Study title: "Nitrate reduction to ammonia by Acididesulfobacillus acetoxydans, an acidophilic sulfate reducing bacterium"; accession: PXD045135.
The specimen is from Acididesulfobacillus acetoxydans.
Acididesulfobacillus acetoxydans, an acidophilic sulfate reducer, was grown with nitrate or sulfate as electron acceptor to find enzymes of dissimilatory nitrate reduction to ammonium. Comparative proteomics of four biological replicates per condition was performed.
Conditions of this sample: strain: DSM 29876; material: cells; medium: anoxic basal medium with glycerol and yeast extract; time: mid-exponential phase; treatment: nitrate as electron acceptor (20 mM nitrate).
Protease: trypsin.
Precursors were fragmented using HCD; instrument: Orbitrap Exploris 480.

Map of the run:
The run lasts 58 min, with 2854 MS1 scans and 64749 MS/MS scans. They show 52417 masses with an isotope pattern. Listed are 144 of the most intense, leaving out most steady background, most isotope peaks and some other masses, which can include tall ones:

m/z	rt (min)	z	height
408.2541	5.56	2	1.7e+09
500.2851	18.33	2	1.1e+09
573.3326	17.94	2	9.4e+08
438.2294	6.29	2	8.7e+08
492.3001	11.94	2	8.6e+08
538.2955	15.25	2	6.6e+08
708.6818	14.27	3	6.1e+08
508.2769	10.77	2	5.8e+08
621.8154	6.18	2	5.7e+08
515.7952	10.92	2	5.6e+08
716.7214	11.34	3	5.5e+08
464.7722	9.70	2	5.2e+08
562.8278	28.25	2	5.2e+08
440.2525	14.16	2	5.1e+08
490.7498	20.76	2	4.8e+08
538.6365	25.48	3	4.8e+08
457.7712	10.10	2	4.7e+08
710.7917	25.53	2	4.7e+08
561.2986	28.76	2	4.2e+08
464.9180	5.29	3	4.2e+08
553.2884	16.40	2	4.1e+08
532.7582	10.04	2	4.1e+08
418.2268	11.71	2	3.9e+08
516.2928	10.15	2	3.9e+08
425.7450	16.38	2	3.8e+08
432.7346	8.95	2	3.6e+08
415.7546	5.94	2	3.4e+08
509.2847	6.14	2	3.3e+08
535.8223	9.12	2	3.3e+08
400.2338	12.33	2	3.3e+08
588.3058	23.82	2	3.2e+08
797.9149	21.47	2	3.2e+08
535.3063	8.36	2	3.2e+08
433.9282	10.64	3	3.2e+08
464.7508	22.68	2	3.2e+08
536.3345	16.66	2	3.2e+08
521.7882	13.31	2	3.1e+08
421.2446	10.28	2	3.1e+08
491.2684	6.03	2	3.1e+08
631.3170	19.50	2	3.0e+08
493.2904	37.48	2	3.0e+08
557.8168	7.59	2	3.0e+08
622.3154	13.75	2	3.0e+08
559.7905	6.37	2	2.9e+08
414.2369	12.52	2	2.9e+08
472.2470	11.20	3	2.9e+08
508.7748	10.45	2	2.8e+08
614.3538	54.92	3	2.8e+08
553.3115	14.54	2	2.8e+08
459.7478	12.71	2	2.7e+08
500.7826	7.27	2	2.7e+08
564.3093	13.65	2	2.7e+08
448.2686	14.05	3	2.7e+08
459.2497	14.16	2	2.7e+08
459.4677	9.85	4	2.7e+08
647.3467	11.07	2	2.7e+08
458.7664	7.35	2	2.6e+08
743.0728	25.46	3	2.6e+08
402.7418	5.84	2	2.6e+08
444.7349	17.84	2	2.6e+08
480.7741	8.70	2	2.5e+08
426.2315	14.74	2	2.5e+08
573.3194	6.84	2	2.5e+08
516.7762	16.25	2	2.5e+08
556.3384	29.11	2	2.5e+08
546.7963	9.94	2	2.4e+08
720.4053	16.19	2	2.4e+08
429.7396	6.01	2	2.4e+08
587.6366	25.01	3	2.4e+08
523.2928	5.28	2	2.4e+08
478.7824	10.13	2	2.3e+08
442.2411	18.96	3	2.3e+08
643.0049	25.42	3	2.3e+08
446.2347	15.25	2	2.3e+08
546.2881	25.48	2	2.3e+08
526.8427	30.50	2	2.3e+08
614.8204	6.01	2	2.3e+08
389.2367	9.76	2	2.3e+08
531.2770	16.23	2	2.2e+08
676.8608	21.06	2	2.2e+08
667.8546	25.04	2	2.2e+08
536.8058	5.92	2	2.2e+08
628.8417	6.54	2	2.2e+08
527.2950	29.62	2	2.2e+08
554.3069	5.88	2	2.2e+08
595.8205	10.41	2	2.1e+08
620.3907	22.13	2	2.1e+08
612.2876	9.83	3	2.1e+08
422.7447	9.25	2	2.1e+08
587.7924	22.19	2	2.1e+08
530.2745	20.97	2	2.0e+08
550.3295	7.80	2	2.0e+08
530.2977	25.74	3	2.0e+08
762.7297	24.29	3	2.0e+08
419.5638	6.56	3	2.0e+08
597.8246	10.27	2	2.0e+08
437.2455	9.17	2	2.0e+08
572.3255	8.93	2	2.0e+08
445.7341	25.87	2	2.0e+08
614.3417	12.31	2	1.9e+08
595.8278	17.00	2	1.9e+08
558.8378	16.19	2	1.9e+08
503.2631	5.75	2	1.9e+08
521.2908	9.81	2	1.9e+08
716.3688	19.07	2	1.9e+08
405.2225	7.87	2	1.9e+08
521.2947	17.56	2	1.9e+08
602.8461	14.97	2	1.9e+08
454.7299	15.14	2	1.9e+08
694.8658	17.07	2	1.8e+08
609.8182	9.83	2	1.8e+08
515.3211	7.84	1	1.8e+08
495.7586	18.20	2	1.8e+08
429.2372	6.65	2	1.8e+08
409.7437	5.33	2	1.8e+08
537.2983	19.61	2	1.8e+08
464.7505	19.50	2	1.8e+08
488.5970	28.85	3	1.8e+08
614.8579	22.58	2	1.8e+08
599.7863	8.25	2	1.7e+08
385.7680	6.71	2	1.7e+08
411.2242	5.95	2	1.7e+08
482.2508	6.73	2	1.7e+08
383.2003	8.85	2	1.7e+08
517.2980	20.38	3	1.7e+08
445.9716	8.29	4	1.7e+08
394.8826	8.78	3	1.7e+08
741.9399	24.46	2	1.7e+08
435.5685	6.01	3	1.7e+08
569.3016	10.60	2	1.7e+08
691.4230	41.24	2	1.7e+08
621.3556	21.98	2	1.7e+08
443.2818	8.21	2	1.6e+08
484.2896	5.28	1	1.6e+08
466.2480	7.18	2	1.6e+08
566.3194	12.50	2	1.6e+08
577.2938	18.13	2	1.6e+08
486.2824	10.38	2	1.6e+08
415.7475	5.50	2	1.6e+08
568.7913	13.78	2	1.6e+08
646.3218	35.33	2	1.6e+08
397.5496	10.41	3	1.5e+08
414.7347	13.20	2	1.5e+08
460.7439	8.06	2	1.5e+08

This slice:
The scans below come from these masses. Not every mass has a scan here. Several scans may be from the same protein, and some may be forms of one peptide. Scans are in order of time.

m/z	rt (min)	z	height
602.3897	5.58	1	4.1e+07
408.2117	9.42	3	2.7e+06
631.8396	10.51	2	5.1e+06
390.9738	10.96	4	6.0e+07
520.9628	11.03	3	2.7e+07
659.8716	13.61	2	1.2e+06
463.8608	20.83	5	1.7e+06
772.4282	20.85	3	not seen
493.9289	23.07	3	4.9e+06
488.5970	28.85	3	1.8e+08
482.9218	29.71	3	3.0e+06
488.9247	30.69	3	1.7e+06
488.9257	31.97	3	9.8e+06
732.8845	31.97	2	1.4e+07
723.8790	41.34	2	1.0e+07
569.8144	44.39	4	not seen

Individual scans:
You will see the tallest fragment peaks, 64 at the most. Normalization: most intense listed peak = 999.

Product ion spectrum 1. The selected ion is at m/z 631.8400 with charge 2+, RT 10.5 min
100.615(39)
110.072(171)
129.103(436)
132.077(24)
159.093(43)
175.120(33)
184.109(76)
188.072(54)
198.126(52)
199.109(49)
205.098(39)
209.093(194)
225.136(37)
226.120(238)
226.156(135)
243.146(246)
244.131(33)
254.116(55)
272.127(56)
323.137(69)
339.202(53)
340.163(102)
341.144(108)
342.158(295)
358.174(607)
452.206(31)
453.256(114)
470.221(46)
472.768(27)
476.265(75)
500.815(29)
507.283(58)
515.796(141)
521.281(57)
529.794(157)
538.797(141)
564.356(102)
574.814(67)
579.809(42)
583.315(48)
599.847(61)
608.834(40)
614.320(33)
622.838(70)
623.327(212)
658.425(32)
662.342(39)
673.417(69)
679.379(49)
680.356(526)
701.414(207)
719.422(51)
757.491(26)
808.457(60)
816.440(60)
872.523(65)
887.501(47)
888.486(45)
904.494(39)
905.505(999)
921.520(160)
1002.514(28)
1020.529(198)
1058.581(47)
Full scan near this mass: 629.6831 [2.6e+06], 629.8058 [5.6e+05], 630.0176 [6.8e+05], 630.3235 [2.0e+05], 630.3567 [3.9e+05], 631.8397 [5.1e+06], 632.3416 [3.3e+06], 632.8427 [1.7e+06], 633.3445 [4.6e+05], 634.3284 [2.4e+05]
What each peak is: 110.07 imm(H); 159.09 imm(W); 205.10 y(1); 225.14 b(2)-H2O; 226.12 b(2)-NH3; 226.16 int PK; 243.15 b(2); 244.13 int KD; 339.20 int PLQ; 340.16 b(3)-H2O; 341.14 b(3)-NH3; 342.16 y(2); 358.17 b(3); 452.21 y(3)-H2O; 453.26 y(7)++; 470.22 y(3); 476.27 int PLQH; 521.28 b(9)-NH3++; 529.79 b(9)++; 564.36 int PKPLQ; 574.81 y(9)++; 622.84 parent-H2O++; 623.33 parent-NH3++; 680.36 y(5); 701.41 int PKPLQH; 808.46 y(6); 888.49 y(7)-NH3; 904.49 b(8)-NH3; 905.51 y(7); 921.52 b(8); 1002.51 y(8)-H2O; 1020.53 y(8); 1058.58 b(9)
Proposed peptides:
1) NKDPKPLQHW (confidence 0.99)
From: Dihydropteroate synthase, DHPS (DEACI_1300, A0A8S0XC08)

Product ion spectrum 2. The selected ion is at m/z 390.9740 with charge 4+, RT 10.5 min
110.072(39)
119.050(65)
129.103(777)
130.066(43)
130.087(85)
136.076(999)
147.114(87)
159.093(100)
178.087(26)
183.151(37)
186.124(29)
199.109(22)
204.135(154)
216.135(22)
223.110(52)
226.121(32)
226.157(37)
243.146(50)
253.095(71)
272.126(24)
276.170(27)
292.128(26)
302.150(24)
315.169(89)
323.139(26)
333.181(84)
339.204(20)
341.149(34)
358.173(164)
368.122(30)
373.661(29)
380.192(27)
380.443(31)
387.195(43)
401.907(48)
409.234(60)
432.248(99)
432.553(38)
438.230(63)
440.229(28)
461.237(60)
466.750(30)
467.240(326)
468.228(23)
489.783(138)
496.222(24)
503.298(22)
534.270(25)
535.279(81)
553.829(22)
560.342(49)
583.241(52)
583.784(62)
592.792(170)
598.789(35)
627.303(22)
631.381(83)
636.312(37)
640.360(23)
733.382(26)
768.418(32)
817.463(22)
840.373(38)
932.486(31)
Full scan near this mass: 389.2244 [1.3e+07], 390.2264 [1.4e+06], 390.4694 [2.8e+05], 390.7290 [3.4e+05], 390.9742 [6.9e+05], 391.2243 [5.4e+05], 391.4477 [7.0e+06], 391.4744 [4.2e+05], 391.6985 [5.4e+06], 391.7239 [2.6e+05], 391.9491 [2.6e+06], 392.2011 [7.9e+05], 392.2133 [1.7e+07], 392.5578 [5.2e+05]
Compared with scan 1, this peptide measures about 298.20 Da heavier. The peaks in common include scan 1's b(2) and b(3). Shifted by that mass: scan 1's y(1) to 503.30 (y(4) here), y(2) to 640.36 (y(5) here), y(3) to 768.42 (y(6) here).
What each peak is: 110.07 imm(H); 129.10 y(1)-H2O; 130.09 y(1)-NH3; 147.11 y(1); 159.09 imm(W); 226.12 b(2)-NH3; 243.15 b(2); 341.15 b(3)-NH3; 358.17 b(3); 401.91 y(10)+++; 489.78 y(8)++; 503.30 y(4); 553.83 y(9)++; 640.36 y(5); 768.42 y(6)
Proposed peptides:
1) NKDPKPLQHWAVK (confidence 0.99)
From: Dihydropteroate synthase, DHPS (DEACI_1300, A0A8S0XC08)
Likely also present: YSKDHDWAKVEGK (4+), giving 204.14 y(2); 333.18 y(3); 432.25 y(4); 560.34 y(5); 631.38 y(6); 817.46 y(7); 932.49 y(8)

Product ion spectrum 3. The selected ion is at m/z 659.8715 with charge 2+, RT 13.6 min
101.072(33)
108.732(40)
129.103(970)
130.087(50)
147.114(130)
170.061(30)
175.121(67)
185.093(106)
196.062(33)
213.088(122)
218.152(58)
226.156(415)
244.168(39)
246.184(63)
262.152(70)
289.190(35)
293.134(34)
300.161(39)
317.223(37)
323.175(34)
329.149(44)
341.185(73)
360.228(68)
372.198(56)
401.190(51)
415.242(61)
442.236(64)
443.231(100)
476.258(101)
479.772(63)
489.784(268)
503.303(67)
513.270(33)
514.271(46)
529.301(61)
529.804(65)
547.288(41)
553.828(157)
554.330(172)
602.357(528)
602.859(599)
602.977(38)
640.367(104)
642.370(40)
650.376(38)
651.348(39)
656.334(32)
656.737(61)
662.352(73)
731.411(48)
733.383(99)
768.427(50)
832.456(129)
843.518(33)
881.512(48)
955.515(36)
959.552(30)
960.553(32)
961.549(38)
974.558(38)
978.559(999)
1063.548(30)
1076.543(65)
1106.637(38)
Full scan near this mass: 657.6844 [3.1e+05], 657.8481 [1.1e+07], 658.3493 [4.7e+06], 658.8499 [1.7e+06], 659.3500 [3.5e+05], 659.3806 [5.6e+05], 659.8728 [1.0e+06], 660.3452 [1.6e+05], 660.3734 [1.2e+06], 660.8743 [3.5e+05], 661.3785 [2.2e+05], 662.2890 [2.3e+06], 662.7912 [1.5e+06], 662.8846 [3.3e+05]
Compared with scan 2, the neutral mass is about 242.14 Da lighter. Recurring here: that scan's y(1), y(4), y(5), y(6), y(8)++ and y(9)++.
What each peak is: 101.07 imm(Q); 129.10 y(1)-H2O; 130.09 y(1)-NH3; 147.11 y(1); 185.09 a(2); 213.09 b(2); 226.16 int PK; 246.18 y(2); 317.22 y(3); 323.18 b(3)-H2O; 341.19 b(3); 489.78 y(8)++; 503.30 y(4); 553.83 y(9)++; 554.33 y(9)++ iso1; 602.36 y(10)++; 602.86 y(10)++ iso1; 640.37 y(5); 651.35 parent-NH3++; 662.35 b(6)-NH3; 733.38 int PLQHWA; 768.43 y(6); 881.51 y(7); 961.55 y(8)-NH3; 978.56 y(8); 1106.64 y(9)
Proposed peptides:
1) DPKPLQHWAVK (confidence 0.99)
From: Dihydropteroate synthase, DHPS (DEACI_1300, A0A8S0XC08)

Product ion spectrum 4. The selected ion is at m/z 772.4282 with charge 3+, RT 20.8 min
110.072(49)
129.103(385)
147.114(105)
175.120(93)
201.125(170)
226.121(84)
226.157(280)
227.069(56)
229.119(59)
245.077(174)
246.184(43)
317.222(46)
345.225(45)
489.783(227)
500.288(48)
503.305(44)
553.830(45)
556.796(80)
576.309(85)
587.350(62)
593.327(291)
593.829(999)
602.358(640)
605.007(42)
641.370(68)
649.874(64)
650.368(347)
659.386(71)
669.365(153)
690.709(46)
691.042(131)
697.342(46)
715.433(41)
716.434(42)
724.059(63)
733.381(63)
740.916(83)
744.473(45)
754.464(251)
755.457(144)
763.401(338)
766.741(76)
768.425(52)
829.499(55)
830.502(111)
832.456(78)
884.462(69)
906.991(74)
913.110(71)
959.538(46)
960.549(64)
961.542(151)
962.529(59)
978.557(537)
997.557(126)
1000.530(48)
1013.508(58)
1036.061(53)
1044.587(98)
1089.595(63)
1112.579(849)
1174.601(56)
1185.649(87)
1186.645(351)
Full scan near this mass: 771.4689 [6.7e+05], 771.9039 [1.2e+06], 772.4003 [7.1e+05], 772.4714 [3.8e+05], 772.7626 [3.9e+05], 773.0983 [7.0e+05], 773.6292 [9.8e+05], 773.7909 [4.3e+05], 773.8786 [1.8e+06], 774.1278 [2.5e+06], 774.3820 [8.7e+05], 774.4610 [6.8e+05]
Relative to scan 2, this peptide measures about 754.40 Da heavier. Recurring here: that scan's y(1), y(4), y(6), y(8)++ and y(9)++. Moved by the same mass: scan 2's b(2) to 997.56 (b(9) here), b(3) to 1112.58 (b(10) here).
What each peak is: 110.07 imm(H); 129.10 y(1)-H2O; 147.11 y(1); 201.13 a(2); 226.16 int PK; 229.12 b(2); 246.18 y(2); 317.22 y(3); 489.78 y(8)++; 503.31 y(4); 553.83 y(9)++; 556.80 b(10)++; 602.36 y(10)++; 669.37 b(12)++; 733.38 int PLQHWA; 766.74 parent-NH3+++; 768.43 y(6); 906.99 b(16)++; 961.54 y(8)-NH3; 978.56 y(8); 997.56 b(9); 1112.58 b(10)
Proposed peptides:
1) DIGEALRNKDPKPLQHWAVK (confidence 0.99)
From: Dihydropteroate synthase, DHPS (DEACI_1300, A0A8S0XC08)

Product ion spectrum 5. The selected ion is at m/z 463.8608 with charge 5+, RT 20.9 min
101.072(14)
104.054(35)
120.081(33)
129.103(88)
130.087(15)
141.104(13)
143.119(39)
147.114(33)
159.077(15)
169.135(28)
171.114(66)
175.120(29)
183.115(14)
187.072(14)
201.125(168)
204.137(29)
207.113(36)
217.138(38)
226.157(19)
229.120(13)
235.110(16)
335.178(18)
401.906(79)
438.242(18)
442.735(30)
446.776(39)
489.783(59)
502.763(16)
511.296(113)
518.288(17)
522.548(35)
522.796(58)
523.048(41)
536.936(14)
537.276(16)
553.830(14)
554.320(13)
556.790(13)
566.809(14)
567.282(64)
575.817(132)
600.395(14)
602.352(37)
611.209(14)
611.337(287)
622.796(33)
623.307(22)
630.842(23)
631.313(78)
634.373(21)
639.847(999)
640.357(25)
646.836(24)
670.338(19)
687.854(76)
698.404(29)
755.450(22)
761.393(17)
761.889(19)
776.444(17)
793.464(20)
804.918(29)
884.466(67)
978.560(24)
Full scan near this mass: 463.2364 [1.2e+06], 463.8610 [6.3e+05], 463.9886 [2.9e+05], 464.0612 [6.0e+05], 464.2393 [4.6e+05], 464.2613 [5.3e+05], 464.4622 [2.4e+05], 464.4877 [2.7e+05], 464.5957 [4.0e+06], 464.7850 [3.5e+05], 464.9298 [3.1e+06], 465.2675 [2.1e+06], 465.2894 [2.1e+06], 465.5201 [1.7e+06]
Same neutral mass as scan 4, at another charge and at about the same time. Recurring here: scan 4's b(2), b(10)++, y(1), y(8), y(8)++, y(9)++ and y(10)++.
What each peak is: 101.07 imm(Q); 129.10 y(1)-H2O; 130.09 y(1)-NH3; 147.11 y(1); 201.13 a(2); 229.12 b(2); 401.91 y(10)+++; 489.78 y(8)++; 553.83 y(9)++; 556.79 b(10)++; 602.35 y(10)++; 634.37 y(16)+++; 640.36 y(5); 978.56 y(8)
Proposed peptides:
1) DIGEALRNKDPKPLQHWAVK (confidence 0.90)
From: Dihydropteroate synthase, DHPS (DEACI_1300, A0A8S0XC08)

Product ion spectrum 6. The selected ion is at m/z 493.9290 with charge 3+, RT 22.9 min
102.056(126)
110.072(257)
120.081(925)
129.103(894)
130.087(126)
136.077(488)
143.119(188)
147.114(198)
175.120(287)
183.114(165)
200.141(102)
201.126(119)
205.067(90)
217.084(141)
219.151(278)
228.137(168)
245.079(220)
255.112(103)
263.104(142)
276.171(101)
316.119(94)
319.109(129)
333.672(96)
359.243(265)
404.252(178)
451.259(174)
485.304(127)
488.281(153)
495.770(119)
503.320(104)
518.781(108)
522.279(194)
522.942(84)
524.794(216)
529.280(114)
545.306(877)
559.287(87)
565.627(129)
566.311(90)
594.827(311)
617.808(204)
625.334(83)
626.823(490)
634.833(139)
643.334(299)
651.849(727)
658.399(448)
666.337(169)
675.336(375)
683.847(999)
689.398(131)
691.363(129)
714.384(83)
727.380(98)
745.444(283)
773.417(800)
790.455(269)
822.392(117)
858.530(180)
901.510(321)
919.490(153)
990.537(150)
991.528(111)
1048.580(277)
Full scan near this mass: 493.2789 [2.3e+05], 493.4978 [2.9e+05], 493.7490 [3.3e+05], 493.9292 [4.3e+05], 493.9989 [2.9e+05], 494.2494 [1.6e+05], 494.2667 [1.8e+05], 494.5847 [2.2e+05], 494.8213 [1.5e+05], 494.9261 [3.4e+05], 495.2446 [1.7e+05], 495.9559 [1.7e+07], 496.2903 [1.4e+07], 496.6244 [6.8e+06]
What each peak is: 102.06 imm(E); 120.08 imm(F); 175.12 y(1); 200.14 a(2); 205.07 int GM[+15.9949]; 228.14 b(2); 276.17 int FK; 319.11 int NGM[+15.9949]; 359.24 y(3); 451.26 y(8)++; 488.28 y(4); 524.79 y(9)++; 545.31 y(5); 594.83 y(11)-CH4SO++; 617.81 y(11)-H2O++; 626.82 y(11)++; 651.85 y(12)-CH4SO++; 658.40 y(6); 675.34 y(12)-NH3++; 683.85 y(12)++; 773.42 y(7); 822.39 b(7); 901.51 y(8); 1048.58 y(9)
Proposed peptides:
1) INGM[+15.9949]FKDIGEALR (confidence 0.99)
From: Dihydropteroate synthase, DHPS (DEACI_1300, A0A8S0XC08)

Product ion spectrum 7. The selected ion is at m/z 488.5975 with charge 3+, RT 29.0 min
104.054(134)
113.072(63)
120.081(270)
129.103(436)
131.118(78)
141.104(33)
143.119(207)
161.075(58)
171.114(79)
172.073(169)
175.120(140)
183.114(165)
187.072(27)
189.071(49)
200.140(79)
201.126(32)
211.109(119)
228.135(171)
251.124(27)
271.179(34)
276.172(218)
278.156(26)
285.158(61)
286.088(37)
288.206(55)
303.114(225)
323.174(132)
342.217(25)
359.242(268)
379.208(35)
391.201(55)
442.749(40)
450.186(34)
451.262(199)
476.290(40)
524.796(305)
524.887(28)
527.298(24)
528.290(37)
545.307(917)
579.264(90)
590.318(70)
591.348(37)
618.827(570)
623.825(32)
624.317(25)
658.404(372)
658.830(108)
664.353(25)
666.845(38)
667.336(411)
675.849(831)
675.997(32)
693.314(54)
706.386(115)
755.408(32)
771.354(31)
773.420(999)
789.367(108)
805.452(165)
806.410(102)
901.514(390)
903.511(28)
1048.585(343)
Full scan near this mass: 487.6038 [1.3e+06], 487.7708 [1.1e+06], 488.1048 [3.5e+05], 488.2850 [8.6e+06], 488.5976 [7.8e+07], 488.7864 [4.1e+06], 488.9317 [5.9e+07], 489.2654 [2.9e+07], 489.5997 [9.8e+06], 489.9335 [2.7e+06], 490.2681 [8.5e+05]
Relative to scan 6, the neutral mass is about 15.99 Da lighter. Recurring here: that scan's y(1), y(3), y(5), y(7), y(8), y(8)++, y(9) and y(9)++. Moved by the same mass, divided by the ion's charge: scan 6's y(11)++ to 618.83, y(12)++ to 675.85.
What each peak is: 104.05 imm(M); 120.08 imm(F); 143.12 int IG-CO; 161.08 int GM-CO; 171.11 int IG; 172.07 int NG; 175.12 y(1); 187.07 int GE; 189.07 int GM; 200.14 a(2); 211.11 b(2)-NH3; 228.14 b(2); 271.18 y(2)-NH3; 276.17 int FK; 285.16 b(3); 288.21 y(2); 303.11 int NGM; 342.22 y(3)-NH3; 359.24 y(3); 391.20 int FKD; 442.75 y(8)-NH3++; 450.19 int NGMF; 451.26 y(8)++; 524.80 y(9)++; 527.30 y(5)-H2O; 545.31 y(5); 590.32 y(10)++; 618.83 y(11)++; 666.85 y(12)-H2O++; 667.34 y(12)-NH3++; 675.85 y(12)++; 755.41 y(7)-H2O; 773.42 y(7); 789.37 b(7)-NH3; 901.51 y(8); 1048.59 y(9)
Proposed peptides:
1) INGMFKDIGEALR (confidence 0.99)
From: Dihydropteroate synthase, DHPS (DEACI_1300, A0A8S0XC08)

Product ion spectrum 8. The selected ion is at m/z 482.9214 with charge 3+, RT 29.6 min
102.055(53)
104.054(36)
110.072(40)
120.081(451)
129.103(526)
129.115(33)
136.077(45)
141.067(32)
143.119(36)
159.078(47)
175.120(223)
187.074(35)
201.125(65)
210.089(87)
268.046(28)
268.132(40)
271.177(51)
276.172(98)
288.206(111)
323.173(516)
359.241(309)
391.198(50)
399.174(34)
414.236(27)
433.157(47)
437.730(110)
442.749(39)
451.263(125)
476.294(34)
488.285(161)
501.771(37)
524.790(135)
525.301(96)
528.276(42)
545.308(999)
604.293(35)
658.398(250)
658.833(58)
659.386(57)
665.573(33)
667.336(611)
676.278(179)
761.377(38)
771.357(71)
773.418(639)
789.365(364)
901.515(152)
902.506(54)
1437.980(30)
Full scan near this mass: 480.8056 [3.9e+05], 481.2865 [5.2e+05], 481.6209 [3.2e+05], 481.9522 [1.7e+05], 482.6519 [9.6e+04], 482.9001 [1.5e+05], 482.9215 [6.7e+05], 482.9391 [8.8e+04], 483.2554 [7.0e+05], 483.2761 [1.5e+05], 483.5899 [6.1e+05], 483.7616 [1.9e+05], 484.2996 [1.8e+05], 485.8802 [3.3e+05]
Relative to scan 7, this peptide measures about 17.03 Da lighter. Shared peaks include scan 7's y(1), y(2), y(3), y(5), y(7), y(8), y(8)++ and y(9)++. Moved by the same mass, divided by the ion's charge: scan 7's b(3) to 268.13, y(12)++ to 667.34.
What each peak is: 102.06 imm(E); 104.05 imm(M); 120.08 imm(F); 129.12 imm(R); 159.08 int GE-CO; 175.12 y(1); 187.07 int GE; 268.13 b(3); 271.18 y(2)-NH3; 276.17 int FK; 288.21 y(2); 359.24 y(3); 391.20 int FKD; 399.17 b(4); 414.24 int KDIG; 433.16 int N[-17.0265]GMF; 442.75 y(8)-NH3++; 451.26 y(8)++; 488.29 y(4); 524.79 y(9)++; 528.28 y(5)-NH3; 545.31 y(5); 658.40 y(6); 658.83 y(12)-NH3++; 667.34 y(12)++; 771.36 b(7)-H2O; 773.42 y(7); 789.37 b(7); 901.52 y(8)
Proposed peptides:
1) IN[-17.0265]GMFKDIGEALR (confidence 0.75)
2) none of these (confidence 0.25)
From: Dihydropteroate synthase, DHPS (DEACI_1300, A0A8S0XC08), if the peptide is right

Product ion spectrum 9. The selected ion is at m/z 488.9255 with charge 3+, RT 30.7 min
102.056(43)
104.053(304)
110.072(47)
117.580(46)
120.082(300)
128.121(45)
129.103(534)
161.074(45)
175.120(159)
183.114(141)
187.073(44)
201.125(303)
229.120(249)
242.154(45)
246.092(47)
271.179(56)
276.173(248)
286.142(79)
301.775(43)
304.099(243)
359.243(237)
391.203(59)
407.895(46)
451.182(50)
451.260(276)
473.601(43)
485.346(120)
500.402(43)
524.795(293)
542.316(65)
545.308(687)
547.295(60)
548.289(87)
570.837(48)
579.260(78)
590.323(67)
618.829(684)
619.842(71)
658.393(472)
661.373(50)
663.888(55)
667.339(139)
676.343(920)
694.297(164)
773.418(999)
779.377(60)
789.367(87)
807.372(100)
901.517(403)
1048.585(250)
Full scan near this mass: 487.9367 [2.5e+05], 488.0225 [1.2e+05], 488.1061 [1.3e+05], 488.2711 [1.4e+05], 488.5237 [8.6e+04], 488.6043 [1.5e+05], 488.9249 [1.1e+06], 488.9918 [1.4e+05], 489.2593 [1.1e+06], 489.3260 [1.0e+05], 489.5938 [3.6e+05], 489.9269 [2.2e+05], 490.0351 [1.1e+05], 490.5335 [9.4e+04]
Against scan 7, the neutral mass is about 0.98 Da heavier. Recurring here: that scan's y(5), y(7), y(8), y(8)++, y(9), y(9)++, y(10)++ and y(11)++. Moved by the same mass, divided by the ion's charge: scan 7's b(2) to 229.12, b(3) to 286.14, y(12)++ to 676.34.
What each peak is: 102.06 imm(E); 104.05 imm(M); 120.08 imm(F); 175.12 y(1); 187.07 int GE; 201.13 a(2); 229.12 b(2); 271.18 y(2)-NH3; 276.17 int FK; 286.14 b(3); 304.10 int N[+0.9840]GM; 359.24 y(3); 391.20 int FKD; 451.26 y(8)++; 524.80 y(9)++; 545.31 y(5); 590.32 y(10)++; 618.83 y(11)++; 658.39 y(6); 667.34 y(12)-H2O++; 676.34 y(12)++; 773.42 y(7); 779.38 a(7); 789.37 b(7)-H2O; 807.37 b(7); 901.52 y(8); 1048.59 y(9)
Proposed peptides:
1) IN[+0.9840]GMFKDIGEALR (confidence 0.99)
From: Dihydropteroate synthase, DHPS (DEACI_1300, A0A8S0XC08)

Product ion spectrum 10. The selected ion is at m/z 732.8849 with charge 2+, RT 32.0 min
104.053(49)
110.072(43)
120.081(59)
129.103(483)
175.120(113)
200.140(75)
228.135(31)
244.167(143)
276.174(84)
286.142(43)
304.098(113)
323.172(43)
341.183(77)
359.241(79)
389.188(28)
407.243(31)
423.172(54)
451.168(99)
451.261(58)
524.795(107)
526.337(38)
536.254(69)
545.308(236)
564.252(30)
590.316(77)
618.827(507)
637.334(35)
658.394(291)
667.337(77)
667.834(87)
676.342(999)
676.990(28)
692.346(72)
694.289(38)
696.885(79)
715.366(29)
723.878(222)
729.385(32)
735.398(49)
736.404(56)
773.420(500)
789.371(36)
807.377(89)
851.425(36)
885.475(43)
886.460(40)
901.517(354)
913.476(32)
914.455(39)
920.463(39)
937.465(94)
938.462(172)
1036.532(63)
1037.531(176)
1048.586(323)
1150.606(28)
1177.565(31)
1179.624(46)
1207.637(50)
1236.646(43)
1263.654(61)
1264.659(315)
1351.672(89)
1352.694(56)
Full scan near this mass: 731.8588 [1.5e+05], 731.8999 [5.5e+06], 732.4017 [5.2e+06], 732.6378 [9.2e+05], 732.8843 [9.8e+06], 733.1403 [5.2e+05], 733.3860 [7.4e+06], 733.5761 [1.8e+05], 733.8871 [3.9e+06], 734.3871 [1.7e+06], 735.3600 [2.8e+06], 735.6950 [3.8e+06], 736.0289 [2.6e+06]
Same neutral mass as scan 9, at another charge. Recurring here: that scan's y(7), y(8), y(8)++, y(9), y(9)++, y(10)++, y(11)++ and y(12)++.
What each peak is: 104.05 imm(M); 120.08 imm(F); 175.12 y(1); 276.17 int FK; 286.14 b(3); 304.10 int N[+0.9840]GM; 359.24 y(3); 451.17 int N[+0.9840]GMF; 451.26 y(8)++; 524.80 y(9)++; 536.25 a(5); 545.31 y(5); 564.25 b(5); 590.32 y(10)++; 618.83 y(11)++; 658.39 y(6); 667.34 y(12)-H2O++; 667.83 y(12)-NH3++; 676.34 y(12)++; 692.35 b(6); 723.88 parent-H2O++; 773.42 y(7); 789.37 b(7)-H2O; 807.38 b(7); 901.52 y(8); 920.46 b(8); 1048.59 y(9); 1177.57 b(11); 1179.62 y(10); 1236.65 y(11); 1351.67 y(12)
Proposed peptides:
1) IN[+0.9840]GMFKDIGEALR (confidence 0.99)
From: Dihydropteroate synthase, DHPS (DEACI_1300, A0A8S0XC08)

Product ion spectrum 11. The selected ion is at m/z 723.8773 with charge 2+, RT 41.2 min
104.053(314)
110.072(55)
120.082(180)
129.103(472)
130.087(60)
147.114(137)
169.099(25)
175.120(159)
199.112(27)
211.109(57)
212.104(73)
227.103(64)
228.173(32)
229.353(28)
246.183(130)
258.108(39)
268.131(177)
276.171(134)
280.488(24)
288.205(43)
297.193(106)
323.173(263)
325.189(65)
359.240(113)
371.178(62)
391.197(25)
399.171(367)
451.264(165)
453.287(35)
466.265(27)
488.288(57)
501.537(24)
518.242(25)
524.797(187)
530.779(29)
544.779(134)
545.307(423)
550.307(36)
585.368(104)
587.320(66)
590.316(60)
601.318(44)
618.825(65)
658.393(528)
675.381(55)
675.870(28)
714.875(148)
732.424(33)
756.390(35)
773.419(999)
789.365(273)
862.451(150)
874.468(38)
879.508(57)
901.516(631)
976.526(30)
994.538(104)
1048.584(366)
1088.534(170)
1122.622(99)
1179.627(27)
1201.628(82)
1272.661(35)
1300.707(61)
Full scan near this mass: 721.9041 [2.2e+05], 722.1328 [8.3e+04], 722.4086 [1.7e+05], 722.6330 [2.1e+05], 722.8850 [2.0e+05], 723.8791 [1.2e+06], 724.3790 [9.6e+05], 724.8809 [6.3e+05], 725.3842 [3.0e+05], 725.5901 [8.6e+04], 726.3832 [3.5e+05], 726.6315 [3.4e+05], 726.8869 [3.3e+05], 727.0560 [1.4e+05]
Against scan 7, the neutral mass is about 17.03 Da lighter. The peaks in common include that scan's y(5), y(7), y(8), y(8)++, y(9), y(9)++, y(10)++ and y(11)++. Shifted by that mass: scan 7's b(2) to 211.11, b(3) to 268.13.
What each peak is: 104.05 imm(M); 120.08 imm(F); 175.12 y(1); 211.11 b(2); 258.11 int GEA; 268.13 b(3); 276.17 int FK; 288.21 y(2); 359.24 y(3); 371.18 a(4); 391.20 int FKD; 399.17 b(4); 451.26 y(8)++; 488.29 y(4); 524.80 y(9)++; 545.31 y(5); 590.32 y(10)++; 618.83 y(11)++; 658.39 y(6); 714.88 parent-H2O++; 756.39 y(7)-NH3; 773.42 y(7); 789.37 b(7); 901.52 y(8); 1048.58 y(9); 1179.63 y(10)
Proposed peptides:
1) IN[-17.0265]GMFKDIGEALR (confidence 0.75)
2) none of these (confidence 0.25)
From: Dihydropteroate synthase, DHPS (DEACI_1300, A0A8S0XC08), if the peptide is right

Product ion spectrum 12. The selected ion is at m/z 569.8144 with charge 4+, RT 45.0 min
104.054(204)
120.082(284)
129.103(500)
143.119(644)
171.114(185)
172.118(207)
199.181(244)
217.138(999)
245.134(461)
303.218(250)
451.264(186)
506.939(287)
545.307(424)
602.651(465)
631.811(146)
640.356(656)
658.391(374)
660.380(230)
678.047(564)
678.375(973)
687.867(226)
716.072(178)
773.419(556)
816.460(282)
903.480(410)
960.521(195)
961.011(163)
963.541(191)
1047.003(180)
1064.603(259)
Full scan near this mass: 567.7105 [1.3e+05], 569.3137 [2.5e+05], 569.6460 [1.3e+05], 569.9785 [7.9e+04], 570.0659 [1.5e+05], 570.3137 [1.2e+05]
Relative to scan 7, the neutral mass is about 812.46 Da heavier. The peaks in common include scan 7's y(5), y(7) and y(8)++.
What each peak is: 104.05 imm(M); 120.08 imm(F); 143.12 int IG-CO; 171.11 int IG; 217.14 a(2); 245.13 b(2); 451.26 y(8)++; 545.31 y(5); 602.65 y(16)+++; 640.36 y(17)+++; 658.39 y(6); 678.05 y(18)+++; 678.38 y(18)+++ iso1; 773.42 y(7); 903.48 y(16)++; 1064.60 y(19)-NH3++
Proposed peptides:
1) MIIIGERINGMFKDIGEALR (confidence 0.90)
From: Dihydropteroate synthase, DHPS (DEACI_1300, A0A8S0XC08)

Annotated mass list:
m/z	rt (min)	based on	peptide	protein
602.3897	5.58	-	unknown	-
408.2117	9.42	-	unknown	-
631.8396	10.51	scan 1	NKDPKPLQHW	Dihydropteroate synthase, DHPS (A0A8S0XC08)
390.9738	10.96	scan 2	NKDPKPLQHWAVK	Dihydropteroate synthase, DHPS (A0A8S0XC08)
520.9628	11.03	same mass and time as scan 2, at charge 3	NKDPKPLQHWAVK	Dihydropteroate synthase, DHPS (A0A8S0XC08)
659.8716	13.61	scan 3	DPKPLQHWAVK	Dihydropteroate synthase, DHPS (A0A8S0XC08)
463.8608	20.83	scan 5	DIGEALRNKDPKPLQHWAVK	Dihydropteroate synthase, DHPS (A0A8S0XC08)
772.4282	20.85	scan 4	DIGEALRNKDPKPLQHWAVK	Dihydropteroate synthase, DHPS (A0A8S0XC08)
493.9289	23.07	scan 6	INGM[+15.9949]FKDIGEALR	Dihydropteroate synthase, DHPS (A0A8S0XC08)
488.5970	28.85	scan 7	INGMFKDIGEALR	Dihydropteroate synthase, DHPS (A0A8S0XC08)
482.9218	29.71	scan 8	IN[-17.0265]GMFKDIGEALR (uncertain)	Dihydropteroate synthase, DHPS (A0A8S0XC08), if the peptide is right
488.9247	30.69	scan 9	IN[+0.9840]GMFKDIGEALR	Dihydropteroate synthase, DHPS (A0A8S0XC08)
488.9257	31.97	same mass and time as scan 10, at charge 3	IN[+0.9840]GMFKDIGEALR	Dihydropteroate synthase, DHPS (A0A8S0XC08)
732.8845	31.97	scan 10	IN[+0.9840]GMFKDIGEALR	Dihydropteroate synthase, DHPS (A0A8S0XC08)
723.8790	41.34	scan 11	IN[-17.0265]GMFKDIGEALR (uncertain)	Dihydropteroate synthase, DHPS (A0A8S0XC08), if the peptide is right
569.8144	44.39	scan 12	MIIIGERINGMFKDIGEALR	Dihydropteroate synthase, DHPS (A0A8S0XC08)

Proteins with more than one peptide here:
- Scans 1, 2, 3, 4, 5, 6, 7, 9, 10 and 12: 6 peptides of Dihydropteroate synthase, DHPS (DEACI_1300, A0A8S0XC08). These scans cover residues 1-33 of its 264 residues. Scans 8 and 11 may belong here too.